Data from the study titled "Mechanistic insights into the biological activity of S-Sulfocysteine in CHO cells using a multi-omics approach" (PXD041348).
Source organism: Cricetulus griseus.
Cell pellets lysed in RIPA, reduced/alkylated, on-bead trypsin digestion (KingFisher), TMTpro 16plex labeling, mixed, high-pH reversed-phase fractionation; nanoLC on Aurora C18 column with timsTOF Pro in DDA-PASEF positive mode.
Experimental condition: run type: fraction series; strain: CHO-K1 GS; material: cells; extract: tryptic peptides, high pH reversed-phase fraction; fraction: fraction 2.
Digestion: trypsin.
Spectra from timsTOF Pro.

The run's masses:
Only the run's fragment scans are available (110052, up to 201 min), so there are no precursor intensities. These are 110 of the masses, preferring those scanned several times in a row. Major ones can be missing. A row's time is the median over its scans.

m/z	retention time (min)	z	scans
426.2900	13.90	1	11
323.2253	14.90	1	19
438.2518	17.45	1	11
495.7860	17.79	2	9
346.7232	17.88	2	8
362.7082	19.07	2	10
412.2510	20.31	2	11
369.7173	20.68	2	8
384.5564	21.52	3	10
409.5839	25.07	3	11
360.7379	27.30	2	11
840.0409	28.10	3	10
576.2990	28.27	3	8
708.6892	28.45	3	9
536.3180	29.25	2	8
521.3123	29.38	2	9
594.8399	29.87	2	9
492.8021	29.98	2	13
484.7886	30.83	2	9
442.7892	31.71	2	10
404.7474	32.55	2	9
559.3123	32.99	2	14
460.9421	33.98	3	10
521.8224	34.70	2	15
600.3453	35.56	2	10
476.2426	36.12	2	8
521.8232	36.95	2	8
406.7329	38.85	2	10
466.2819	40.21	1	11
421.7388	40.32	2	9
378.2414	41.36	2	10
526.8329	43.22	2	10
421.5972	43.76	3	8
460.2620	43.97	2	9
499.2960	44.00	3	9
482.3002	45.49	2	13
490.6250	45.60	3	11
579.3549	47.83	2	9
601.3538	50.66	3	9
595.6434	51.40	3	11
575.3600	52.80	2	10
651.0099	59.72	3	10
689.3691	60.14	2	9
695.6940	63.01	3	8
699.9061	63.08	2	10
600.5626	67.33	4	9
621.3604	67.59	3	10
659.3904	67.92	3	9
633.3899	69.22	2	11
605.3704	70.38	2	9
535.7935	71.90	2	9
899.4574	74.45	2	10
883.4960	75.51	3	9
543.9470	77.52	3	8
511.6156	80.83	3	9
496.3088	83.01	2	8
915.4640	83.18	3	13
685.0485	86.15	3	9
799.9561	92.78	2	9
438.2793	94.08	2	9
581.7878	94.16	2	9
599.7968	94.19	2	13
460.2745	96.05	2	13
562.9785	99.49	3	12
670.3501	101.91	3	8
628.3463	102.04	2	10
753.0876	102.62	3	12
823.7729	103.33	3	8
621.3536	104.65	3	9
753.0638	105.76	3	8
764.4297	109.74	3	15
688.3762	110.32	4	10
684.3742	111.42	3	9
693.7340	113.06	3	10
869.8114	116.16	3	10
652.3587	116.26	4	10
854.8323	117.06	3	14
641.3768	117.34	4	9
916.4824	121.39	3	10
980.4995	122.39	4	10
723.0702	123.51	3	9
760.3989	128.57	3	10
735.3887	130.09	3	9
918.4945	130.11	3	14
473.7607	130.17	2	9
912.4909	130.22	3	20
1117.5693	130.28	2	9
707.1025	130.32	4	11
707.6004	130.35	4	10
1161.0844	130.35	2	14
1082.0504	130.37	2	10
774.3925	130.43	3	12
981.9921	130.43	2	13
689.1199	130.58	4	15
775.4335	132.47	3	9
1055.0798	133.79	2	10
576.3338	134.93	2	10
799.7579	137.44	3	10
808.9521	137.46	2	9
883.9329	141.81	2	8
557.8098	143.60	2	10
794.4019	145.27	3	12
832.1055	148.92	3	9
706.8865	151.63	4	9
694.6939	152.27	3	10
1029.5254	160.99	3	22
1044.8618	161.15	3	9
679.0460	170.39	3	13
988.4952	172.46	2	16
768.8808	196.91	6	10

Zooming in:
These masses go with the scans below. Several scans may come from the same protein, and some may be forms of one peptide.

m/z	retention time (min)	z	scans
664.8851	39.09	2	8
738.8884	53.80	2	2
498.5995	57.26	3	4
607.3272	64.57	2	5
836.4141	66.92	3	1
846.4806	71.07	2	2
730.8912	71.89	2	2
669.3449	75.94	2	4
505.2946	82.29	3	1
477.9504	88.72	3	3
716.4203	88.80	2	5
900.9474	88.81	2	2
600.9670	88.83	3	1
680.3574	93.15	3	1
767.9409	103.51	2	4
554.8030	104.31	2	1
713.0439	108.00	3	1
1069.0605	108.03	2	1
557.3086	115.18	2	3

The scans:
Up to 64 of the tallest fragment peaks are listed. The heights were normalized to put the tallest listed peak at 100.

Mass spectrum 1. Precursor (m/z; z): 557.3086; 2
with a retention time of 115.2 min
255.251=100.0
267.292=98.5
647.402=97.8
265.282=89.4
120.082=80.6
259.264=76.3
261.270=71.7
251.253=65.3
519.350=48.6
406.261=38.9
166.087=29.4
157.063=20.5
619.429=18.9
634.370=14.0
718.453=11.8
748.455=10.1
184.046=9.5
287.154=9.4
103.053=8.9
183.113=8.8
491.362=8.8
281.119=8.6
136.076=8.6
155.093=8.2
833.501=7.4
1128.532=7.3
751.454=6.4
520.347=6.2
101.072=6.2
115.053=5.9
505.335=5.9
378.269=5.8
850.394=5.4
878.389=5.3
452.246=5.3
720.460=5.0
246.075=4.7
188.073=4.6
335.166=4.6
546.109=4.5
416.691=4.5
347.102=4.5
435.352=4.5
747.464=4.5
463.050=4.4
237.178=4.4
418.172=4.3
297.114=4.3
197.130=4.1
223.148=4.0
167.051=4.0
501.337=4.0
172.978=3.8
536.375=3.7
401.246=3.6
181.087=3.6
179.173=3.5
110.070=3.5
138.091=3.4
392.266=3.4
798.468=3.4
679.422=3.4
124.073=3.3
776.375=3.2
Plausible peptides:
1) (tmtpro)-TIQVSDF	very likely, 90%
From: peptidylprolyl isomerase (Fkbp9, G3HMQ0)
Annotated peaks: 166.087 [y(1)], 406.261 [b(1)], 519.350 [b(2)], 647.402 [b(3)], 833.501 [b(5)], 501.337 [b(2)-H2O], 378.269 [a(1)], 101.072 [imm. Q], 120.082 [imm. F]

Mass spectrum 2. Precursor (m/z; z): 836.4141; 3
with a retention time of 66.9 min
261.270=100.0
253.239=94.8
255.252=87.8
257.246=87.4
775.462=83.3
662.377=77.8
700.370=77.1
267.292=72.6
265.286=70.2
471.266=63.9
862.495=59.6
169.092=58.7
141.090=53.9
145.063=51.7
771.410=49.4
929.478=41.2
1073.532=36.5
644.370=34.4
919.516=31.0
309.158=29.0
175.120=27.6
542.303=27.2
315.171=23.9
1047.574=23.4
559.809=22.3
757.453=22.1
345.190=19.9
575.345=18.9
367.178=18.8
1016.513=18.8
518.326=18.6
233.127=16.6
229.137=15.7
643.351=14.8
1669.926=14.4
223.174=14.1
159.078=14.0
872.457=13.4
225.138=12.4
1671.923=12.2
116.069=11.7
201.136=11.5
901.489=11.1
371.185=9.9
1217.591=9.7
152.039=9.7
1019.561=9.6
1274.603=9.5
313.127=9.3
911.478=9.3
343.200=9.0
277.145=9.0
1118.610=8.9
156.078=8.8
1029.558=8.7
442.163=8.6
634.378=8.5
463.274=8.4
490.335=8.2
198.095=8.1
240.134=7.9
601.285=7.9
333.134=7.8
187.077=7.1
Plausible peptides:
1) (tmtpro)-GGVGSLSGQADGGSGSGTAGTAPAAGR	near certain, 99%
From: Forkhead box protein P4 isoform X1 (Foxp4, A0A8C2LN57)
Annotated peaks: 175.120 [y(1)], 471.266 [y(5)], 542.303 [y(6)], 643.351 [y(7)], 700.370 [y(8)], 771.410 [y(9)], 872.457 [y(10)], 929.478 [y(11)], 1016.513 [y(12)], 1073.532 [y(13)], 1217.591 [y(15)], 1274.603 [y(16)], 518.326 [b(3)], 575.345 [b(4)], 662.377 [b(5)], 775.462 [b(6)], 862.495 [b(7)], 919.516 [b(8)], 1047.574 [b(9)], 1118.610 [b(10)], 644.370 [b(5)-H2O], 757.453 [b(6)-H2O], 1029.558 [b(9)-H2O], 490.335 [a(3)], 159.078 [internal GT], 240.134 [internal APA]

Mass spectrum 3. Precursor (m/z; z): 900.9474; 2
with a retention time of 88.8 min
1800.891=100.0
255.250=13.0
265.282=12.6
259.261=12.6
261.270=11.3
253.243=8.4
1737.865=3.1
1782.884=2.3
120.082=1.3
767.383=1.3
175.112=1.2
Plausible peptides:
1) (tmtpro)-QQASEADAMAATFR	toss-up, 60%
From: Galactose-1-phosphate uridylyltransferase (Galt, A0A9J7FJK0), if the peptide is right
Annotated peaks: 767.383 [y(7)], 1800.891 [p], 120.082 [imm. F]

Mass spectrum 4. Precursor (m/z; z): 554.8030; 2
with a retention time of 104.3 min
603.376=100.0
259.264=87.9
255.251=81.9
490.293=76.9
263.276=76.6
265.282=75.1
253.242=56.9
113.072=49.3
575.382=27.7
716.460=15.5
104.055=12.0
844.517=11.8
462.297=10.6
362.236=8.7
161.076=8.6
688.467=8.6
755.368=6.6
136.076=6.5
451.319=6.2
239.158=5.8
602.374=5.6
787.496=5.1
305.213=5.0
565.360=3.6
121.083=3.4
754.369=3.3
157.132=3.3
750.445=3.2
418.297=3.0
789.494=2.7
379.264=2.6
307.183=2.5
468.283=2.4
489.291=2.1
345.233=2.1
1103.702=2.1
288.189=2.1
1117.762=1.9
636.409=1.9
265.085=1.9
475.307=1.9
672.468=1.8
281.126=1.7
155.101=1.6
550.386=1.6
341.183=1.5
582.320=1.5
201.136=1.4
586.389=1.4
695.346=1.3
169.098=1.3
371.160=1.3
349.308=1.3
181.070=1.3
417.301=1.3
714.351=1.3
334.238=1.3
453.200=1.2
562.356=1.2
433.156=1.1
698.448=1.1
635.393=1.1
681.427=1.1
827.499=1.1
Plausible peptides:
1) (tmtpro)-GQLIAGMD	near certain, 98%
From: peptidylprolyl isomerase (Fkbp9, G3HMQ0)
Annotated peaks: 265.085 [y(2)], 362.236 [b(1)], 490.293 [b(2)], 603.376 [b(3)], 716.460 [b(4)], 787.496 [b(5)], 844.517 [b(6)], 698.448 [b(4)-H2O], 827.499 [b(6)-NH3], 334.238 [a(1)], 462.297 [a(2)], 575.382 [a(3)], 688.467 [a(4)], 305.213 [intact tag]

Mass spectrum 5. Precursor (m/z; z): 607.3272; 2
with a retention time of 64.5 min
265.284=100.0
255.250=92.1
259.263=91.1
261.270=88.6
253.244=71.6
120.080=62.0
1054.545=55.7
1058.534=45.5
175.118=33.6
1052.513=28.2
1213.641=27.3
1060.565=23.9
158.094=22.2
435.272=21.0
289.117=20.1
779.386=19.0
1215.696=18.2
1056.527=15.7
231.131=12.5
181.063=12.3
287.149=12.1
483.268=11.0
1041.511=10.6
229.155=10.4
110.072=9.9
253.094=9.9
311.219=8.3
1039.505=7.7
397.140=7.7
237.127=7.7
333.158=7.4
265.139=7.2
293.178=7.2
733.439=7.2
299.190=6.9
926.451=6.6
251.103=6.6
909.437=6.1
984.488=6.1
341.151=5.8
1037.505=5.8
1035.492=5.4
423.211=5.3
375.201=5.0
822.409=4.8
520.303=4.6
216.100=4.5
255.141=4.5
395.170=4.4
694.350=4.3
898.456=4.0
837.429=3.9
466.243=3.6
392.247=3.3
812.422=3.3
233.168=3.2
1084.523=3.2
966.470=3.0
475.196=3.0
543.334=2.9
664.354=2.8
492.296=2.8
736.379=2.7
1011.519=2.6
Plausible peptides:
1) (tmtpro)-SQSGDFLR	near certain, 99%
From: peptidylprolyl isomerase (Fkbp9, G3HMQ0)
Annotated peaks: 175.118 [y(1)], 435.272 [y(3)], 694.350 [y(6)], 822.409 [y(7)], 392.247 [b(1)], 520.303 [b(2)], 664.354 [b(4)], 779.386 [b(5)], 926.451 [b(6)], 158.094 [y(1)-NH3], 909.437 [b(6)-NH3], 898.456 [a(6)], 1213.641 [p], 120.080 [imm. F]

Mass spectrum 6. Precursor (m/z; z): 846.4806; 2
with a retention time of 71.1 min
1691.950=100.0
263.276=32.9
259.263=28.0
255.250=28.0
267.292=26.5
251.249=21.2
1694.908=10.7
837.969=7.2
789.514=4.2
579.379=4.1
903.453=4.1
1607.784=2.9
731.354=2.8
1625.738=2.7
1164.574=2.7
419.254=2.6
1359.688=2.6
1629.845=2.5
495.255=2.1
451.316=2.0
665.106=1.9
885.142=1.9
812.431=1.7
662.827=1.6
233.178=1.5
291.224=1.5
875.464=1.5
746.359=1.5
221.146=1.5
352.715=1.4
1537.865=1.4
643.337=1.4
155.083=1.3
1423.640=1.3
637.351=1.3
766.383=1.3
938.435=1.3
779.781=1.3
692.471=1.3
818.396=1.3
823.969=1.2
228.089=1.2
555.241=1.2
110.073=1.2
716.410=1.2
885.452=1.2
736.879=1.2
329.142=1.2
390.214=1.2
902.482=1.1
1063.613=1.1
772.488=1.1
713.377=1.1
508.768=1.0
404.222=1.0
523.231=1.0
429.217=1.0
Plausible peptides:
1) (tmtpro)-NPNGTDPIQK(tmtpro)	very likely, 90%
From: Anoctamin (Ano6, A0A8C2QCZ7)
Annotated peaks: 451.316 [y(1)], 579.379 [y(2)], 692.471 [y(3)], 789.514 [y(4)], 637.351 [y(9)(2+)], 419.254 [b(1)], 903.453 [b(6)], 772.488 [y(4)-NH3], 885.452 [b(6)-H2O], 837.969 [p-NH3(2+)], 1691.950 [p]

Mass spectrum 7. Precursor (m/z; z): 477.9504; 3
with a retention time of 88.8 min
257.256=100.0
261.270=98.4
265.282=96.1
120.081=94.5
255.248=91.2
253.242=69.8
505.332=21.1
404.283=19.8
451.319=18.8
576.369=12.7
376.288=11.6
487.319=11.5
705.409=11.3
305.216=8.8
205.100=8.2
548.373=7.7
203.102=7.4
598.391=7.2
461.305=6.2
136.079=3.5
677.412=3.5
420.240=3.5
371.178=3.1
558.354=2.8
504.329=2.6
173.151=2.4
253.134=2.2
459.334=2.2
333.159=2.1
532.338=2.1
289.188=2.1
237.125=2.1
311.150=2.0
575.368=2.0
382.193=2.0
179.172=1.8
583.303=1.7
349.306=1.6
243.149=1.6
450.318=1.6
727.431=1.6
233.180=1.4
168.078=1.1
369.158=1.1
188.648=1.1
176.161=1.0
Plausible peptides:
1) (tmtpro)-VTAEEFK(tmtpro)	near certain, 99%
From: peptidylprolyl isomerase (Fkbp9, G3HMQ0)
Annotated peaks: 451.319 [y(1)], 598.391 [y(2)], 727.431 [y(3)], 404.283 [b(1)], 505.332 [b(2)], 576.369 [b(3)], 705.409 [b(4)], 487.319 [b(2)-H2O], 558.354 [b(3)-H2O], 376.288 [a(1)], 548.373 [a(3)], 677.412 [a(4)], 120.081 [imm. F], 305.216 [intact tag]

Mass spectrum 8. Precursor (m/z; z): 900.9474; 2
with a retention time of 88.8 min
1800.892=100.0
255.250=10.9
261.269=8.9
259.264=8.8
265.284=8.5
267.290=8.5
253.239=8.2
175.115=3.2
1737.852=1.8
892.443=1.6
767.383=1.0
Plausible peptides:
1) (tmtpro)-QQASEADAMAATFR	toss-up, 60%
From: Galactose-1-phosphate uridylyltransferase (Galt, A0A9J7FJK0), if the peptide is right
Annotated peaks: 767.383 [y(7)], 892.443 [p-NH3(2+)], 1800.892 [p]

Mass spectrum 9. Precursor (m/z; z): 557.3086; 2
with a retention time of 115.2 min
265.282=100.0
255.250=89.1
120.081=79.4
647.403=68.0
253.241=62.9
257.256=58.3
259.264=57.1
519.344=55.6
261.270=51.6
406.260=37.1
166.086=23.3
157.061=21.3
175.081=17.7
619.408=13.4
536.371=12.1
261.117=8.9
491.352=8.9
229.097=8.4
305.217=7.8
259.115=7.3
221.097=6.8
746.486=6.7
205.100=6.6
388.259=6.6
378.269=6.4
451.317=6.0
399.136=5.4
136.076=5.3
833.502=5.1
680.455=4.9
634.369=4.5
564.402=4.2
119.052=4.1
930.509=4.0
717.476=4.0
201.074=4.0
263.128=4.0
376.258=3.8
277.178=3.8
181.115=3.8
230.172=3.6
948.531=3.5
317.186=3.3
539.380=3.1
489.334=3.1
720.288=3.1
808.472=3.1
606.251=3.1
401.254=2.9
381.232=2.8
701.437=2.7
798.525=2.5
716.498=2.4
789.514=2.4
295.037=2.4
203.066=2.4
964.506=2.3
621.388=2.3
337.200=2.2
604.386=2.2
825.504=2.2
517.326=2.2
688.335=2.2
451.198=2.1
The same precursor as scan 1 and at about the same time. The peaks in common include that scan's b(1), b(2), b(3), b(5) and y(1).
Plausible peptides:
1) (tmtpro)-TIQVSDF	very likely, 95%
From: peptidylprolyl isomerase (Fkbp9, G3HMQ0)
Annotated peaks: 166.086 [y(1)], 406.260 [b(1)], 519.344 [b(2)], 647.403 [b(3)], 833.502 [b(5)], 948.531 [b(6)], 378.269 [a(1)], 491.352 [a(2)], 619.408 [a(3)], 120.081 [imm. F]

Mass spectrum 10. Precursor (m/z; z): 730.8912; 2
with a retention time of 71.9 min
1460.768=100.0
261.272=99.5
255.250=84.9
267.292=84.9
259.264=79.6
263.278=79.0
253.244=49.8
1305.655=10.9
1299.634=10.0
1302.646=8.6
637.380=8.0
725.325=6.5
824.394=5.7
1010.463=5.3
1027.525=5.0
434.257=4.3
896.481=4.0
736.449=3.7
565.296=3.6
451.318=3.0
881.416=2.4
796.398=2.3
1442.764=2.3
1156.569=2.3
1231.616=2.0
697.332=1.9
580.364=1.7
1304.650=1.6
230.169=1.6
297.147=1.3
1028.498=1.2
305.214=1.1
Plausible peptides:
1) (tmtpro)-EMC(cam)VGEK(tmtpro)	very likely, 90%
From: peptidylprolyl isomerase (Fkbp9, G3HMQ0)
Annotated peaks: 451.318 [y(1)], 580.364 [y(2)], 637.380 [y(3)], 736.449 [y(4)], 896.481 [y(5)], 1027.525 [y(6)], 434.257 [b(1)], 565.296 [b(2)], 725.325 [b(3)], 824.394 [b(4)], 881.416 [b(5)], 1010.463 [b(6)], 697.332 [a(3)], 796.398 [a(4)], 1460.768 [p], 305.214 [intact tag]

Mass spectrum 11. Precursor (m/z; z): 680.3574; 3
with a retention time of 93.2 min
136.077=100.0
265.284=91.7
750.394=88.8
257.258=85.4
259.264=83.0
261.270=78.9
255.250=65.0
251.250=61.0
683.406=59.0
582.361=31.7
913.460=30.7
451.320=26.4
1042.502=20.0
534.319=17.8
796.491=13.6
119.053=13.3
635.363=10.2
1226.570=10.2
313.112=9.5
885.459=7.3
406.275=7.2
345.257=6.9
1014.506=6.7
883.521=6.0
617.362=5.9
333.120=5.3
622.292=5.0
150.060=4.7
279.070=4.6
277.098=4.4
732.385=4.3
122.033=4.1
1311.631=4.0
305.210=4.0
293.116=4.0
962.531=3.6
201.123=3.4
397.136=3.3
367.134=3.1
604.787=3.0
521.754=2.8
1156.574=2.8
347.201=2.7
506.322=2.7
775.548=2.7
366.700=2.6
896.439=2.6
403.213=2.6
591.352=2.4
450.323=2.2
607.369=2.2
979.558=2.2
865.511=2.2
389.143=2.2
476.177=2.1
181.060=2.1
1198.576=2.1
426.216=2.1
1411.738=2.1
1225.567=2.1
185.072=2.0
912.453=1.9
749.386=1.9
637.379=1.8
Plausible peptides:
1) (tmtpro)-TQTDYENSLTMK(tmtpro)	near certain, 99%
From: Anoctamin (Ano6, A0A8C2QCZ7)
Annotated peaks: 451.320 [y(1)], 582.361 [y(2)], 683.406 [y(3)], 796.491 [y(4)], 883.521 [y(5)], 534.319 [b(2)], 635.363 [b(3)], 750.394 [b(4)], 913.460 [b(5)], 1042.502 [b(6)], 865.511 [y(5)-H2O], 979.558 [y(6)-H2O], 617.362 [b(3)-H2O], 732.385 [b(4)-H2O], 896.439 [b(5)-NH3], 1225.567 [b(8)-H2O], 506.322 [a(2)], 607.369 [a(3)], 885.459 [a(5)], 1014.506 [a(6)], 201.123 [internal SL], 136.077 [imm. Y]

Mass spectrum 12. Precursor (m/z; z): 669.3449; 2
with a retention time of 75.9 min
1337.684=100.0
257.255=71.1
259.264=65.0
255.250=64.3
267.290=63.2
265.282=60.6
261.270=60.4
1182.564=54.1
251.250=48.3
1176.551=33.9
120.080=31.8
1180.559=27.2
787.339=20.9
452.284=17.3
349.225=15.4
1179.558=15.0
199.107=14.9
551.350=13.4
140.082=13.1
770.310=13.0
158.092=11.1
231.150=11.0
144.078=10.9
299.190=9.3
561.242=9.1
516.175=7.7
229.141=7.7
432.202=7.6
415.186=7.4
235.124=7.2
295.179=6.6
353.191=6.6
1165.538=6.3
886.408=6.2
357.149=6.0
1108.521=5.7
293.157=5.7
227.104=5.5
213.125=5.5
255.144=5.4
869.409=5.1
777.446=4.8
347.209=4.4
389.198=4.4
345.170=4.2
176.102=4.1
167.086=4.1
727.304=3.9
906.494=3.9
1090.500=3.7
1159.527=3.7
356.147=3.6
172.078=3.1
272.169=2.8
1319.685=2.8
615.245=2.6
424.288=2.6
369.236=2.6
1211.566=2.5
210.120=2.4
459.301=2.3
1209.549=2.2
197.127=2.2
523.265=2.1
Plausible peptides:
1) (tmtpro)-FVPEEC(cam)PR	very likely, 90%
From: peptidylprolyl isomerase (Fkbp9, G3HMQ0)
Annotated peaks: 272.169 [y(2)], 432.202 [y(3)], 561.242 [y(4)], 787.339 [y(6)], 886.408 [y(7)], 452.284 [b(1)], 551.350 [b(2)], 777.446 [b(4)], 906.494 [b(5)], 158.092 [y(1)-NH3], 255.144 [y(2)-NH3], 770.310 [y(6)-NH3], 424.288 [a(1)], 1337.684 [p], 120.080 [imm. F]

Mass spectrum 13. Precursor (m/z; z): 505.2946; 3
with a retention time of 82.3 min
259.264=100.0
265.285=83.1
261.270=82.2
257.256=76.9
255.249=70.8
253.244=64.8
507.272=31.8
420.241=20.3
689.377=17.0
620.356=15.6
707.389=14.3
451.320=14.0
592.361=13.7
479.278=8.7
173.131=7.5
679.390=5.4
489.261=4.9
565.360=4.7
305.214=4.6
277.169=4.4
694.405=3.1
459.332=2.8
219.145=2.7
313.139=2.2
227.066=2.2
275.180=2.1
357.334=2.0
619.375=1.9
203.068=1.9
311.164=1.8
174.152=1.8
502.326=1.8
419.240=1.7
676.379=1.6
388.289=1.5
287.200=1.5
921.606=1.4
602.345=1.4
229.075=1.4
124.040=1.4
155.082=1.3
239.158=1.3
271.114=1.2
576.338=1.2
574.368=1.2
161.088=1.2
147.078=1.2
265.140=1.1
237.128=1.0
Plausible peptides:
1) (tmtpro)-DSISIENK(tmtpro)	near certain, 99%
From: peptidylprolyl isomerase (Fkbp9, G3HMQ0)
Annotated peaks: 451.320 [y(1)], 565.360 [y(2)], 694.405 [y(3)], 420.241 [b(1)], 507.272 [b(2)], 620.356 [b(3)], 707.389 [b(4)], 489.261 [b(2)-H2O], 602.345 [b(3)-H2O], 689.377 [b(4)-H2O], 479.278 [a(2)], 592.361 [a(3)], 679.390 [a(4)], 305.214 [intact tag]

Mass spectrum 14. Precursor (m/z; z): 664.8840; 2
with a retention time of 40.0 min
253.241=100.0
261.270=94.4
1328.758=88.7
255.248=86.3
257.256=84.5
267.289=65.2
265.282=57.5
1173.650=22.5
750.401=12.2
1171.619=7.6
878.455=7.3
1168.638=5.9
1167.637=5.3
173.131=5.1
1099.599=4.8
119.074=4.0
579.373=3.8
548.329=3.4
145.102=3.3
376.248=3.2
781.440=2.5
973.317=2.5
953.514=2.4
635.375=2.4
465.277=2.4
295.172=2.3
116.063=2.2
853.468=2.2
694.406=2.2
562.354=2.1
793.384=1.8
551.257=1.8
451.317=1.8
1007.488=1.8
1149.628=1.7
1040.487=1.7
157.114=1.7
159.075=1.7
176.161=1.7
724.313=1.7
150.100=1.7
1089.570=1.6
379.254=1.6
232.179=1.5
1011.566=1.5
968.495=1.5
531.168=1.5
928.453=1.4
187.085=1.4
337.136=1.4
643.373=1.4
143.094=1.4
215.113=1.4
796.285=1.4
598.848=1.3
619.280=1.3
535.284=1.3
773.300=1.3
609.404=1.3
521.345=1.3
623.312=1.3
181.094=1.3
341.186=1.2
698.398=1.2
Plausible peptides:
1) (tmtpro)-ATASDQK(tmtpro)	very likely, 90%
From: SS nuclear autoantigen 1 (Ssna1, A0A3L7HDC6)
Annotated peaks: 451.317 [y(1)], 579.373 [y(2)], 694.406 [y(3)], 781.440 [y(4)], 953.514 [y(6)], 376.248 [b(1)], 548.329 [b(3)], 635.375 [b(4)], 750.401 [b(5)], 878.455 [b(6)], 562.354 [y(2)-NH3], 1328.758 [p]

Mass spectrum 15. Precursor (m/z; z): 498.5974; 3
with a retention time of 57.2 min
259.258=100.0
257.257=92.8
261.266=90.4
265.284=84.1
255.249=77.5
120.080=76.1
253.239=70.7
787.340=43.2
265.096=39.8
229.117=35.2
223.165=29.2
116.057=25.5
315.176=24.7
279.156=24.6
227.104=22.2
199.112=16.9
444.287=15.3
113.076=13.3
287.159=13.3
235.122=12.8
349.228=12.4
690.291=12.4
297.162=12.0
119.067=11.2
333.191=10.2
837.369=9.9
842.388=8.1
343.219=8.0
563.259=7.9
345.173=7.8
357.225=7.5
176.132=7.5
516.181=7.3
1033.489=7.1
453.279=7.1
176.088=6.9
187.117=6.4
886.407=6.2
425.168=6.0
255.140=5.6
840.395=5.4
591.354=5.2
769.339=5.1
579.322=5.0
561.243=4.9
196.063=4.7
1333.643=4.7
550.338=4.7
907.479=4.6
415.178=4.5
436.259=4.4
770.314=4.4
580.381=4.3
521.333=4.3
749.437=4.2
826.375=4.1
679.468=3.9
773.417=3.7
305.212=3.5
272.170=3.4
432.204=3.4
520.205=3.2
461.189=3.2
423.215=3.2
Relative to scan 12, the neutral mass is about 156.10 Da heavier. Shared peaks include that scan's y(2), y(3), y(4), y(6) and y(7).
Plausible peptides:
1) (tmtpro)-RFVPEEC(cam)PR	near certain, 99%
From: peptidylprolyl isomerase (Fkbp9, G3HMQ0)
Annotated peaks: 272.170 [y(2)], 432.204 [y(3)], 561.243 [y(4)], 690.291 [y(5)], 787.340 [y(6)], 886.407 [y(7)], 1033.489 [y(8)], 415.178 [y(3)-NH3], 769.339 [y(6)-H2O], 770.314 [y(6)-NH3], 591.354 [b(2)-NH3], 580.381 [a(2)], 679.468 [a(3)], 120.080 [imm. F], 305.212 [intact tag]

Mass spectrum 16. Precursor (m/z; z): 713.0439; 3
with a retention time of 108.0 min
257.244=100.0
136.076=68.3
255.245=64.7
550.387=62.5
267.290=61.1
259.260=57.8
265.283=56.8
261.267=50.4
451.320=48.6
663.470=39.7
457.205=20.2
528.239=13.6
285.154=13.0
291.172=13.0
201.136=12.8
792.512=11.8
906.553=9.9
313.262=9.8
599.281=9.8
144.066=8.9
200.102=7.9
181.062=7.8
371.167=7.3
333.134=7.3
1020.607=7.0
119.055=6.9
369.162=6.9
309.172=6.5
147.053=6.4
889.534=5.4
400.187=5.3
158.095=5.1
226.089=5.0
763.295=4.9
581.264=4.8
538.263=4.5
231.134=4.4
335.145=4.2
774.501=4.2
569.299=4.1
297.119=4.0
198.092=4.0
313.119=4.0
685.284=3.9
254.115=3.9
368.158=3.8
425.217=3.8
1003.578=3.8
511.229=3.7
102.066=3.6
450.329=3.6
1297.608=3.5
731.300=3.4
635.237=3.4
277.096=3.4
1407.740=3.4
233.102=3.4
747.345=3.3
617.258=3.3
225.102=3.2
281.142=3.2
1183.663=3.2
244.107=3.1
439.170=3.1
Plausible peptides:
1) (ac)-TQQGAALQNYNNELVK(tmtpro)	near certain, 99%
From: SS nuclear autoantigen 1 (Ssna1, A0A3L7HDC6)
Annotated peaks: 451.320 [y(1)], 550.387 [y(2)], 663.470 [y(3)], 792.512 [y(4)], 906.553 [y(5)], 1020.607 [y(6)], 1183.663 [y(7)], 144.066 [b(1)], 400.187 [b(3)], 457.205 [b(4)], 528.239 [b(5)], 599.281 [b(6)], 774.501 [y(4)-H2O], 889.534 [y(5)-NH3], 1003.578 [y(6)-NH3], 1407.740 [y(9)-H2O], 254.115 [b(2)-H2O], 581.264 [b(6)-H2O], 200.102 [internal GAA], 136.076 [imm. Y]

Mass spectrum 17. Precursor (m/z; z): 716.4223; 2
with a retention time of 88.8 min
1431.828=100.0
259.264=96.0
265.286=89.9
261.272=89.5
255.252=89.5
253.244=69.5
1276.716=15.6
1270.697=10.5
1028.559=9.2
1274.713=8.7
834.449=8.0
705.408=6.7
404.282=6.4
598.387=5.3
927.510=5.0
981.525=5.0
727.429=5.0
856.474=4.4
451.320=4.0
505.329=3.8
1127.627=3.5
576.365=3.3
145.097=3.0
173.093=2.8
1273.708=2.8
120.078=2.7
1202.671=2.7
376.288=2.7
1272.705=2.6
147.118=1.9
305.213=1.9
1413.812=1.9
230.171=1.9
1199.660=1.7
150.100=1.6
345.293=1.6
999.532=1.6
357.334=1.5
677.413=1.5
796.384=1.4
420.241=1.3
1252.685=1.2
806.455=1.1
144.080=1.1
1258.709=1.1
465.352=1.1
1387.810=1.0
The same neutral mass as scan 7, in a different charge state and at about the same time. The peaks in common include scan 7's b(1), b(2), b(3), b(4), y(1), y(2) and y(3).
Plausible peptides:
1) (tmtpro)-VTAEEFK(tmtpro)	very likely, 90%
From: peptidylprolyl isomerase (Fkbp9, G3HMQ0)
Annotated peaks: 451.320 [y(1)], 598.387 [y(2)], 727.429 [y(3)], 856.474 [y(4)], 927.510 [y(5)], 1028.559 [y(6)], 404.282 [b(1)], 505.329 [b(2)], 576.365 [b(3)], 705.408 [b(4)], 834.449 [b(5)], 981.525 [b(6)], 376.288 [a(1)], 677.413 [a(4)], 806.455 [a(5)], 1431.828 [p], 120.078 [imm. F], 305.213 [intact tag]

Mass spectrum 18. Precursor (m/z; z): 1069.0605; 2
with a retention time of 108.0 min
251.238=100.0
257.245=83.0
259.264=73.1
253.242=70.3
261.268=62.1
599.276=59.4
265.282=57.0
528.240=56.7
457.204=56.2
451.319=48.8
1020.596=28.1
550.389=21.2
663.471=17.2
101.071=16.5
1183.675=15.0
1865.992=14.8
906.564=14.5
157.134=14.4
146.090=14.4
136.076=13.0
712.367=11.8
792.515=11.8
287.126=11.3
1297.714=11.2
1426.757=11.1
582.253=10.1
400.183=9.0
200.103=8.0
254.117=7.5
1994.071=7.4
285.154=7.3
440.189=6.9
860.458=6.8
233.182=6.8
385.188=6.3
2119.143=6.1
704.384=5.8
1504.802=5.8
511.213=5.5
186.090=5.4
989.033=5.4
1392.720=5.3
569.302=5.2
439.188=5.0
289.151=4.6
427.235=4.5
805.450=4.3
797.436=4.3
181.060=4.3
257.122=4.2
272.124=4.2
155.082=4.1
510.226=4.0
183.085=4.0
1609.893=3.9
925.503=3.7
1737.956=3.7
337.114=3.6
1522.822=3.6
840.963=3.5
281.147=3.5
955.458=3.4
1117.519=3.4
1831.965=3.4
The same neutral mass as scan 16, in a different charge state and at about the same time. Shared peaks include scan 16's b(6), y(1), y(2), y(3), y(4), y(5), y(6) and y(7).
Plausible peptides:
1) (ac)-TQQGAALQNYNNELVK(tmtpro)	near certain, 99%
From: SS nuclear autoantigen 1 (Ssna1, A0A3L7HDC6)
Annotated peaks: 451.319 [y(1)], 550.389 [y(2)], 663.471 [y(3)], 792.515 [y(4)], 906.564 [y(5)], 1020.596 [y(6)], 1183.675 [y(7)], 1297.714 [y(8)], 1609.893 [y(11)], 805.450 [y(11)(2+)], 840.963 [y(12)(2+)], 1737.956 [y(13)], 1865.992 [y(14)], 1994.071 [y(15)], 272.124 [b(2)], 400.183 [b(3)], 457.204 [b(4)], 528.240 [b(5)], 599.276 [b(6)], 712.367 [b(7)], 1117.519 [b(10)], 704.384 [y(9)-H2O(2+)], 860.458 [y(13)-H2O(2+)], 989.033 [y(15)-NH3(2+)], 254.117 [b(2)-H2O], 439.188 [b(4)-H2O], 510.226 [b(5)-H2O], 511.213 [b(5)-NH3], 582.253 [b(6)-NH3], 200.103 [internal GAA], 257.122 [internal QQ], 101.071 [imm. Q], 136.076 [imm. Y]

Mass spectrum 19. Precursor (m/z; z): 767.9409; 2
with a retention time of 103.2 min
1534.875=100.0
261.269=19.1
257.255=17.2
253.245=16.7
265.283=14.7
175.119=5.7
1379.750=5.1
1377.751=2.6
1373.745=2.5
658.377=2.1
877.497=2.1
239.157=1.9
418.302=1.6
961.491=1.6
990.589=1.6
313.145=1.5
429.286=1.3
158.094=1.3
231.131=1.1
Plausible peptides:
1) (tmtpro)-LGVSSELQIER	very likely, 90%
From: peptidylprolyl isomerase (Fkbp9, G3HMQ0)
Annotated peaks: 175.119 [y(1)], 658.377 [y(5)], 961.491 [y(8)], 418.302 [b(1)], 877.497 [b(6)], 990.589 [b(7)], 158.094 [y(1)-NH3], 1534.875 [p]

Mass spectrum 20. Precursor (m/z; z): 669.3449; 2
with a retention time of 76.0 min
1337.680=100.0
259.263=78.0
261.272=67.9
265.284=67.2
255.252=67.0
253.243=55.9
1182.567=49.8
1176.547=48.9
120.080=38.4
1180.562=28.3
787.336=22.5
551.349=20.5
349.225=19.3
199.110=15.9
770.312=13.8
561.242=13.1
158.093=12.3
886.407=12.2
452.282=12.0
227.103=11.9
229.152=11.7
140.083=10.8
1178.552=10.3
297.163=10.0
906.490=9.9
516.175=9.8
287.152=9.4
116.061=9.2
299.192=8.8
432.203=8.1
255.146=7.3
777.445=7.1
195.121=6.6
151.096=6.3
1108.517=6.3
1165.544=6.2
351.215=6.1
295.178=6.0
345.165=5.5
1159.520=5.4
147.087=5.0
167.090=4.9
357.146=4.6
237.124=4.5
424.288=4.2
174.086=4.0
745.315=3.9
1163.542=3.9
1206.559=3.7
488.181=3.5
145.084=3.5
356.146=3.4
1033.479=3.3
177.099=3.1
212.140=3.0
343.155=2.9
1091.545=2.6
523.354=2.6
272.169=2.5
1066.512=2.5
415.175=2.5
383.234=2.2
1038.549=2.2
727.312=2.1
Same precursor as scan 12 and at about the same time. The peaks in common include that scan's b(2), b(4), b(5), y(2), y(3), y(4), y(6) and y(7).
Plausible peptides:
1) (tmtpro)-FVPEEC(cam)PR	near certain, 99%
From: peptidylprolyl isomerase (Fkbp9, G3HMQ0)
Annotated peaks: 272.169 [y(2)], 432.203 [y(3)], 561.242 [y(4)], 787.336 [y(6)], 886.407 [y(7)], 452.282 [b(1)], 551.349 [b(2)], 777.445 [b(4)], 906.490 [b(5)], 1066.512 [b(6)], 158.093 [y(1)-NH3], 255.146 [y(2)-NH3], 415.175 [y(3)-NH3], 770.312 [y(6)-NH3], 424.288 [a(1)], 523.354 [a(2)], 1337.680 [p], 120.080 [imm. F]

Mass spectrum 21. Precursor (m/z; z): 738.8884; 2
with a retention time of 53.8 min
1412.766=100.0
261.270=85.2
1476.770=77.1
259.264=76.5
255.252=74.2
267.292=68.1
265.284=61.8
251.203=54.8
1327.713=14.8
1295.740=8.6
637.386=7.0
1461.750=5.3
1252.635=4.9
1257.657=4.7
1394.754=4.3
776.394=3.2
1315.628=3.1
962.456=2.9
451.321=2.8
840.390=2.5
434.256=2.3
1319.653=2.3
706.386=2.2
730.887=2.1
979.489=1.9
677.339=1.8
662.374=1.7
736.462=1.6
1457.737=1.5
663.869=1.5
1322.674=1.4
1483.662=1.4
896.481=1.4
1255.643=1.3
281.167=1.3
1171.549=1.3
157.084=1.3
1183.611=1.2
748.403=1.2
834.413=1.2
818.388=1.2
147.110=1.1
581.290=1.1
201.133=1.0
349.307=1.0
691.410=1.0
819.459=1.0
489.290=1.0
Against scan 10, this peptide measures about 15.99 Da heavier. The peaks in common include scan 10's b(1), y(1), y(3), y(4) and y(5). Moved by the same mass: that scan's b(2) to 581.290, b(4) to 840.390.
Plausible peptides:
1) (tmtpro)-EM(ox)C(cam)VGEK(tmtpro)	very likely, 90%
From: peptidylprolyl isomerase (Fkbp9, G3HMQ0)
Annotated peaks: 451.321 [y(1)], 637.386 [y(3)], 736.462 [y(4)], 896.481 [y(5)], 434.256 [b(1)], 581.290 [b(2)], 840.390 [b(4)], 776.394 [b(4)-CH4SO], 962.456 [b(6)-CH4SO], 1476.770 [p]

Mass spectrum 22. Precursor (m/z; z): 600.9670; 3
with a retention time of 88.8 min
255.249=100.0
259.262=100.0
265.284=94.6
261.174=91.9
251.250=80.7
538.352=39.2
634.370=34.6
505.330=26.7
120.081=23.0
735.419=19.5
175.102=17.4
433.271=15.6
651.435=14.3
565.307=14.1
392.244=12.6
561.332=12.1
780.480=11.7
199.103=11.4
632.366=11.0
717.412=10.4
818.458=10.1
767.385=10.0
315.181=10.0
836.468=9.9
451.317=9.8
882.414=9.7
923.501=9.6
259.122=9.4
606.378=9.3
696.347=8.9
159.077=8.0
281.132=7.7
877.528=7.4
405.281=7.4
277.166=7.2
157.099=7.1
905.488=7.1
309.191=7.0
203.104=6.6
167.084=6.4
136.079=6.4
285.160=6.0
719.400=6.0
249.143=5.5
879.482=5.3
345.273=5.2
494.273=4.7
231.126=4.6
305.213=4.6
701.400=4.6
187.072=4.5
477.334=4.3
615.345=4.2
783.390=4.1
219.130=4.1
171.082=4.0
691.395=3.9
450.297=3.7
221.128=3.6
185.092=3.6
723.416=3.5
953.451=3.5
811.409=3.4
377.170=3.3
Plausible peptides:
1) (tmtpro)-QQASEADAMAATFR	very likely, 90%
From: Galactose-1-phosphate uridylyltransferase (Galt, A0A9J7FJK0)
Annotated peaks: 494.273 [y(4)], 565.307 [y(5)], 696.347 [y(6)], 767.385 [y(7)], 882.414 [y(8)], 953.451 [y(9)], 433.271 [b(1)], 561.332 [b(2)], 632.366 [b(3)], 719.400 [b(4)], 615.345 [b(3)-NH3], 701.400 [b(4)-H2O], 405.281 [a(1)], 120.081 [imm. F], 305.213 [intact tag]
Another precursor seems to contribute: (tmtpro)-SLETTSPEISK(tmtpro), charge 3, m/z 600.68; its peaks: 451.317 [y(1)], 505.330 [b(2)], 538.352 [y(2)], 634.370 [b(3)], 651.435 [y(3)], 735.419 [b(4)], 780.480 [y(4)], 836.468 [b(5)], 877.528 [y(5)], 923.501 [b(6)]

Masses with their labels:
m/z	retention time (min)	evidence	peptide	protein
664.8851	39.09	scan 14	(tmtpro)-ATASDQK(tmtpro)	Ssna1
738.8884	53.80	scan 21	(tmtpro)-EM(ox)C(cam)VGEK(tmtpro)	Fkbp9
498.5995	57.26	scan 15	(tmtpro)-RFVPEEC(cam)PR	Fkbp9
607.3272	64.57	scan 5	(tmtpro)-SQSGDFLR	Fkbp9
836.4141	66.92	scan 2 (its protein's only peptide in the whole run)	(tmtpro)-GGVGSLSGQADGGSGSGTAGTAPAAGR	Foxp4 (rests on one peptide)
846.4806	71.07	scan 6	(tmtpro)-NPNGTDPIQK(tmtpro)	Ano6
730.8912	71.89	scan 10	(tmtpro)-EMC(cam)VGEK(tmtpro)	Fkbp9
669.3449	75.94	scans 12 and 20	(tmtpro)-FVPEEC(cam)PR	Fkbp9
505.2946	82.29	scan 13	(tmtpro)-DSISIENK(tmtpro)	Fkbp9
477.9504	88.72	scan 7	(tmtpro)-VTAEEFK(tmtpro)	Fkbp9
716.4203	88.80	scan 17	(tmtpro)-VTAEEFK(tmtpro)	Fkbp9
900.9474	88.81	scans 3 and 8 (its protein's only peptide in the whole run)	(tmtpro)-QQASEADAMAATFR (uncertain)	Galt, if the peptide is right (rests on one peptide)
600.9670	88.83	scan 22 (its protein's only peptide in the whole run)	(tmtpro)-QQASEADAMAATFR	Galt (rests on one peptide)
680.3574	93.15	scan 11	(tmtpro)-TQTDYENSLTMK(tmtpro)	Ano6
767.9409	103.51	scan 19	(tmtpro)-LGVSSELQIER	Fkbp9
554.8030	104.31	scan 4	(tmtpro)-GQLIAGMD	Fkbp9
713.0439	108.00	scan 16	(ac)-TQQGAALQNYNNELVK(tmtpro)	Ssna1
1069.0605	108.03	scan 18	(ac)-TQQGAALQNYNNELVK(tmtpro)	Ssna1
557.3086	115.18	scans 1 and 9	(tmtpro)-TIQVSDF	Fkbp9

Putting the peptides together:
- Scans 1, 4, 5, 7, 9, 10, 12, 13, 15, 17, 19, 20 and 21: 9 peptides of peptidylprolyl isomerase (Fkbp9, G3HMQ0). These scans cover residues 30-49, 88-95, 162-168, 258-265, 275-282, 435-441 and 553-559 of its 570 residues.
- Scans 6 and 11: 2 peptides of Anoctamin (Ano6, A0A8C2QCZ7). These scans cover residues 513-522 and 564-575 of its 932 residues.
- Scans 14, 16 and 18: 2 peptides of SS nuclear autoantigen 1 (Ssna1, A0A3L7HDC6). These scans cover residues 2-17 and 106-112 of its 119 residues.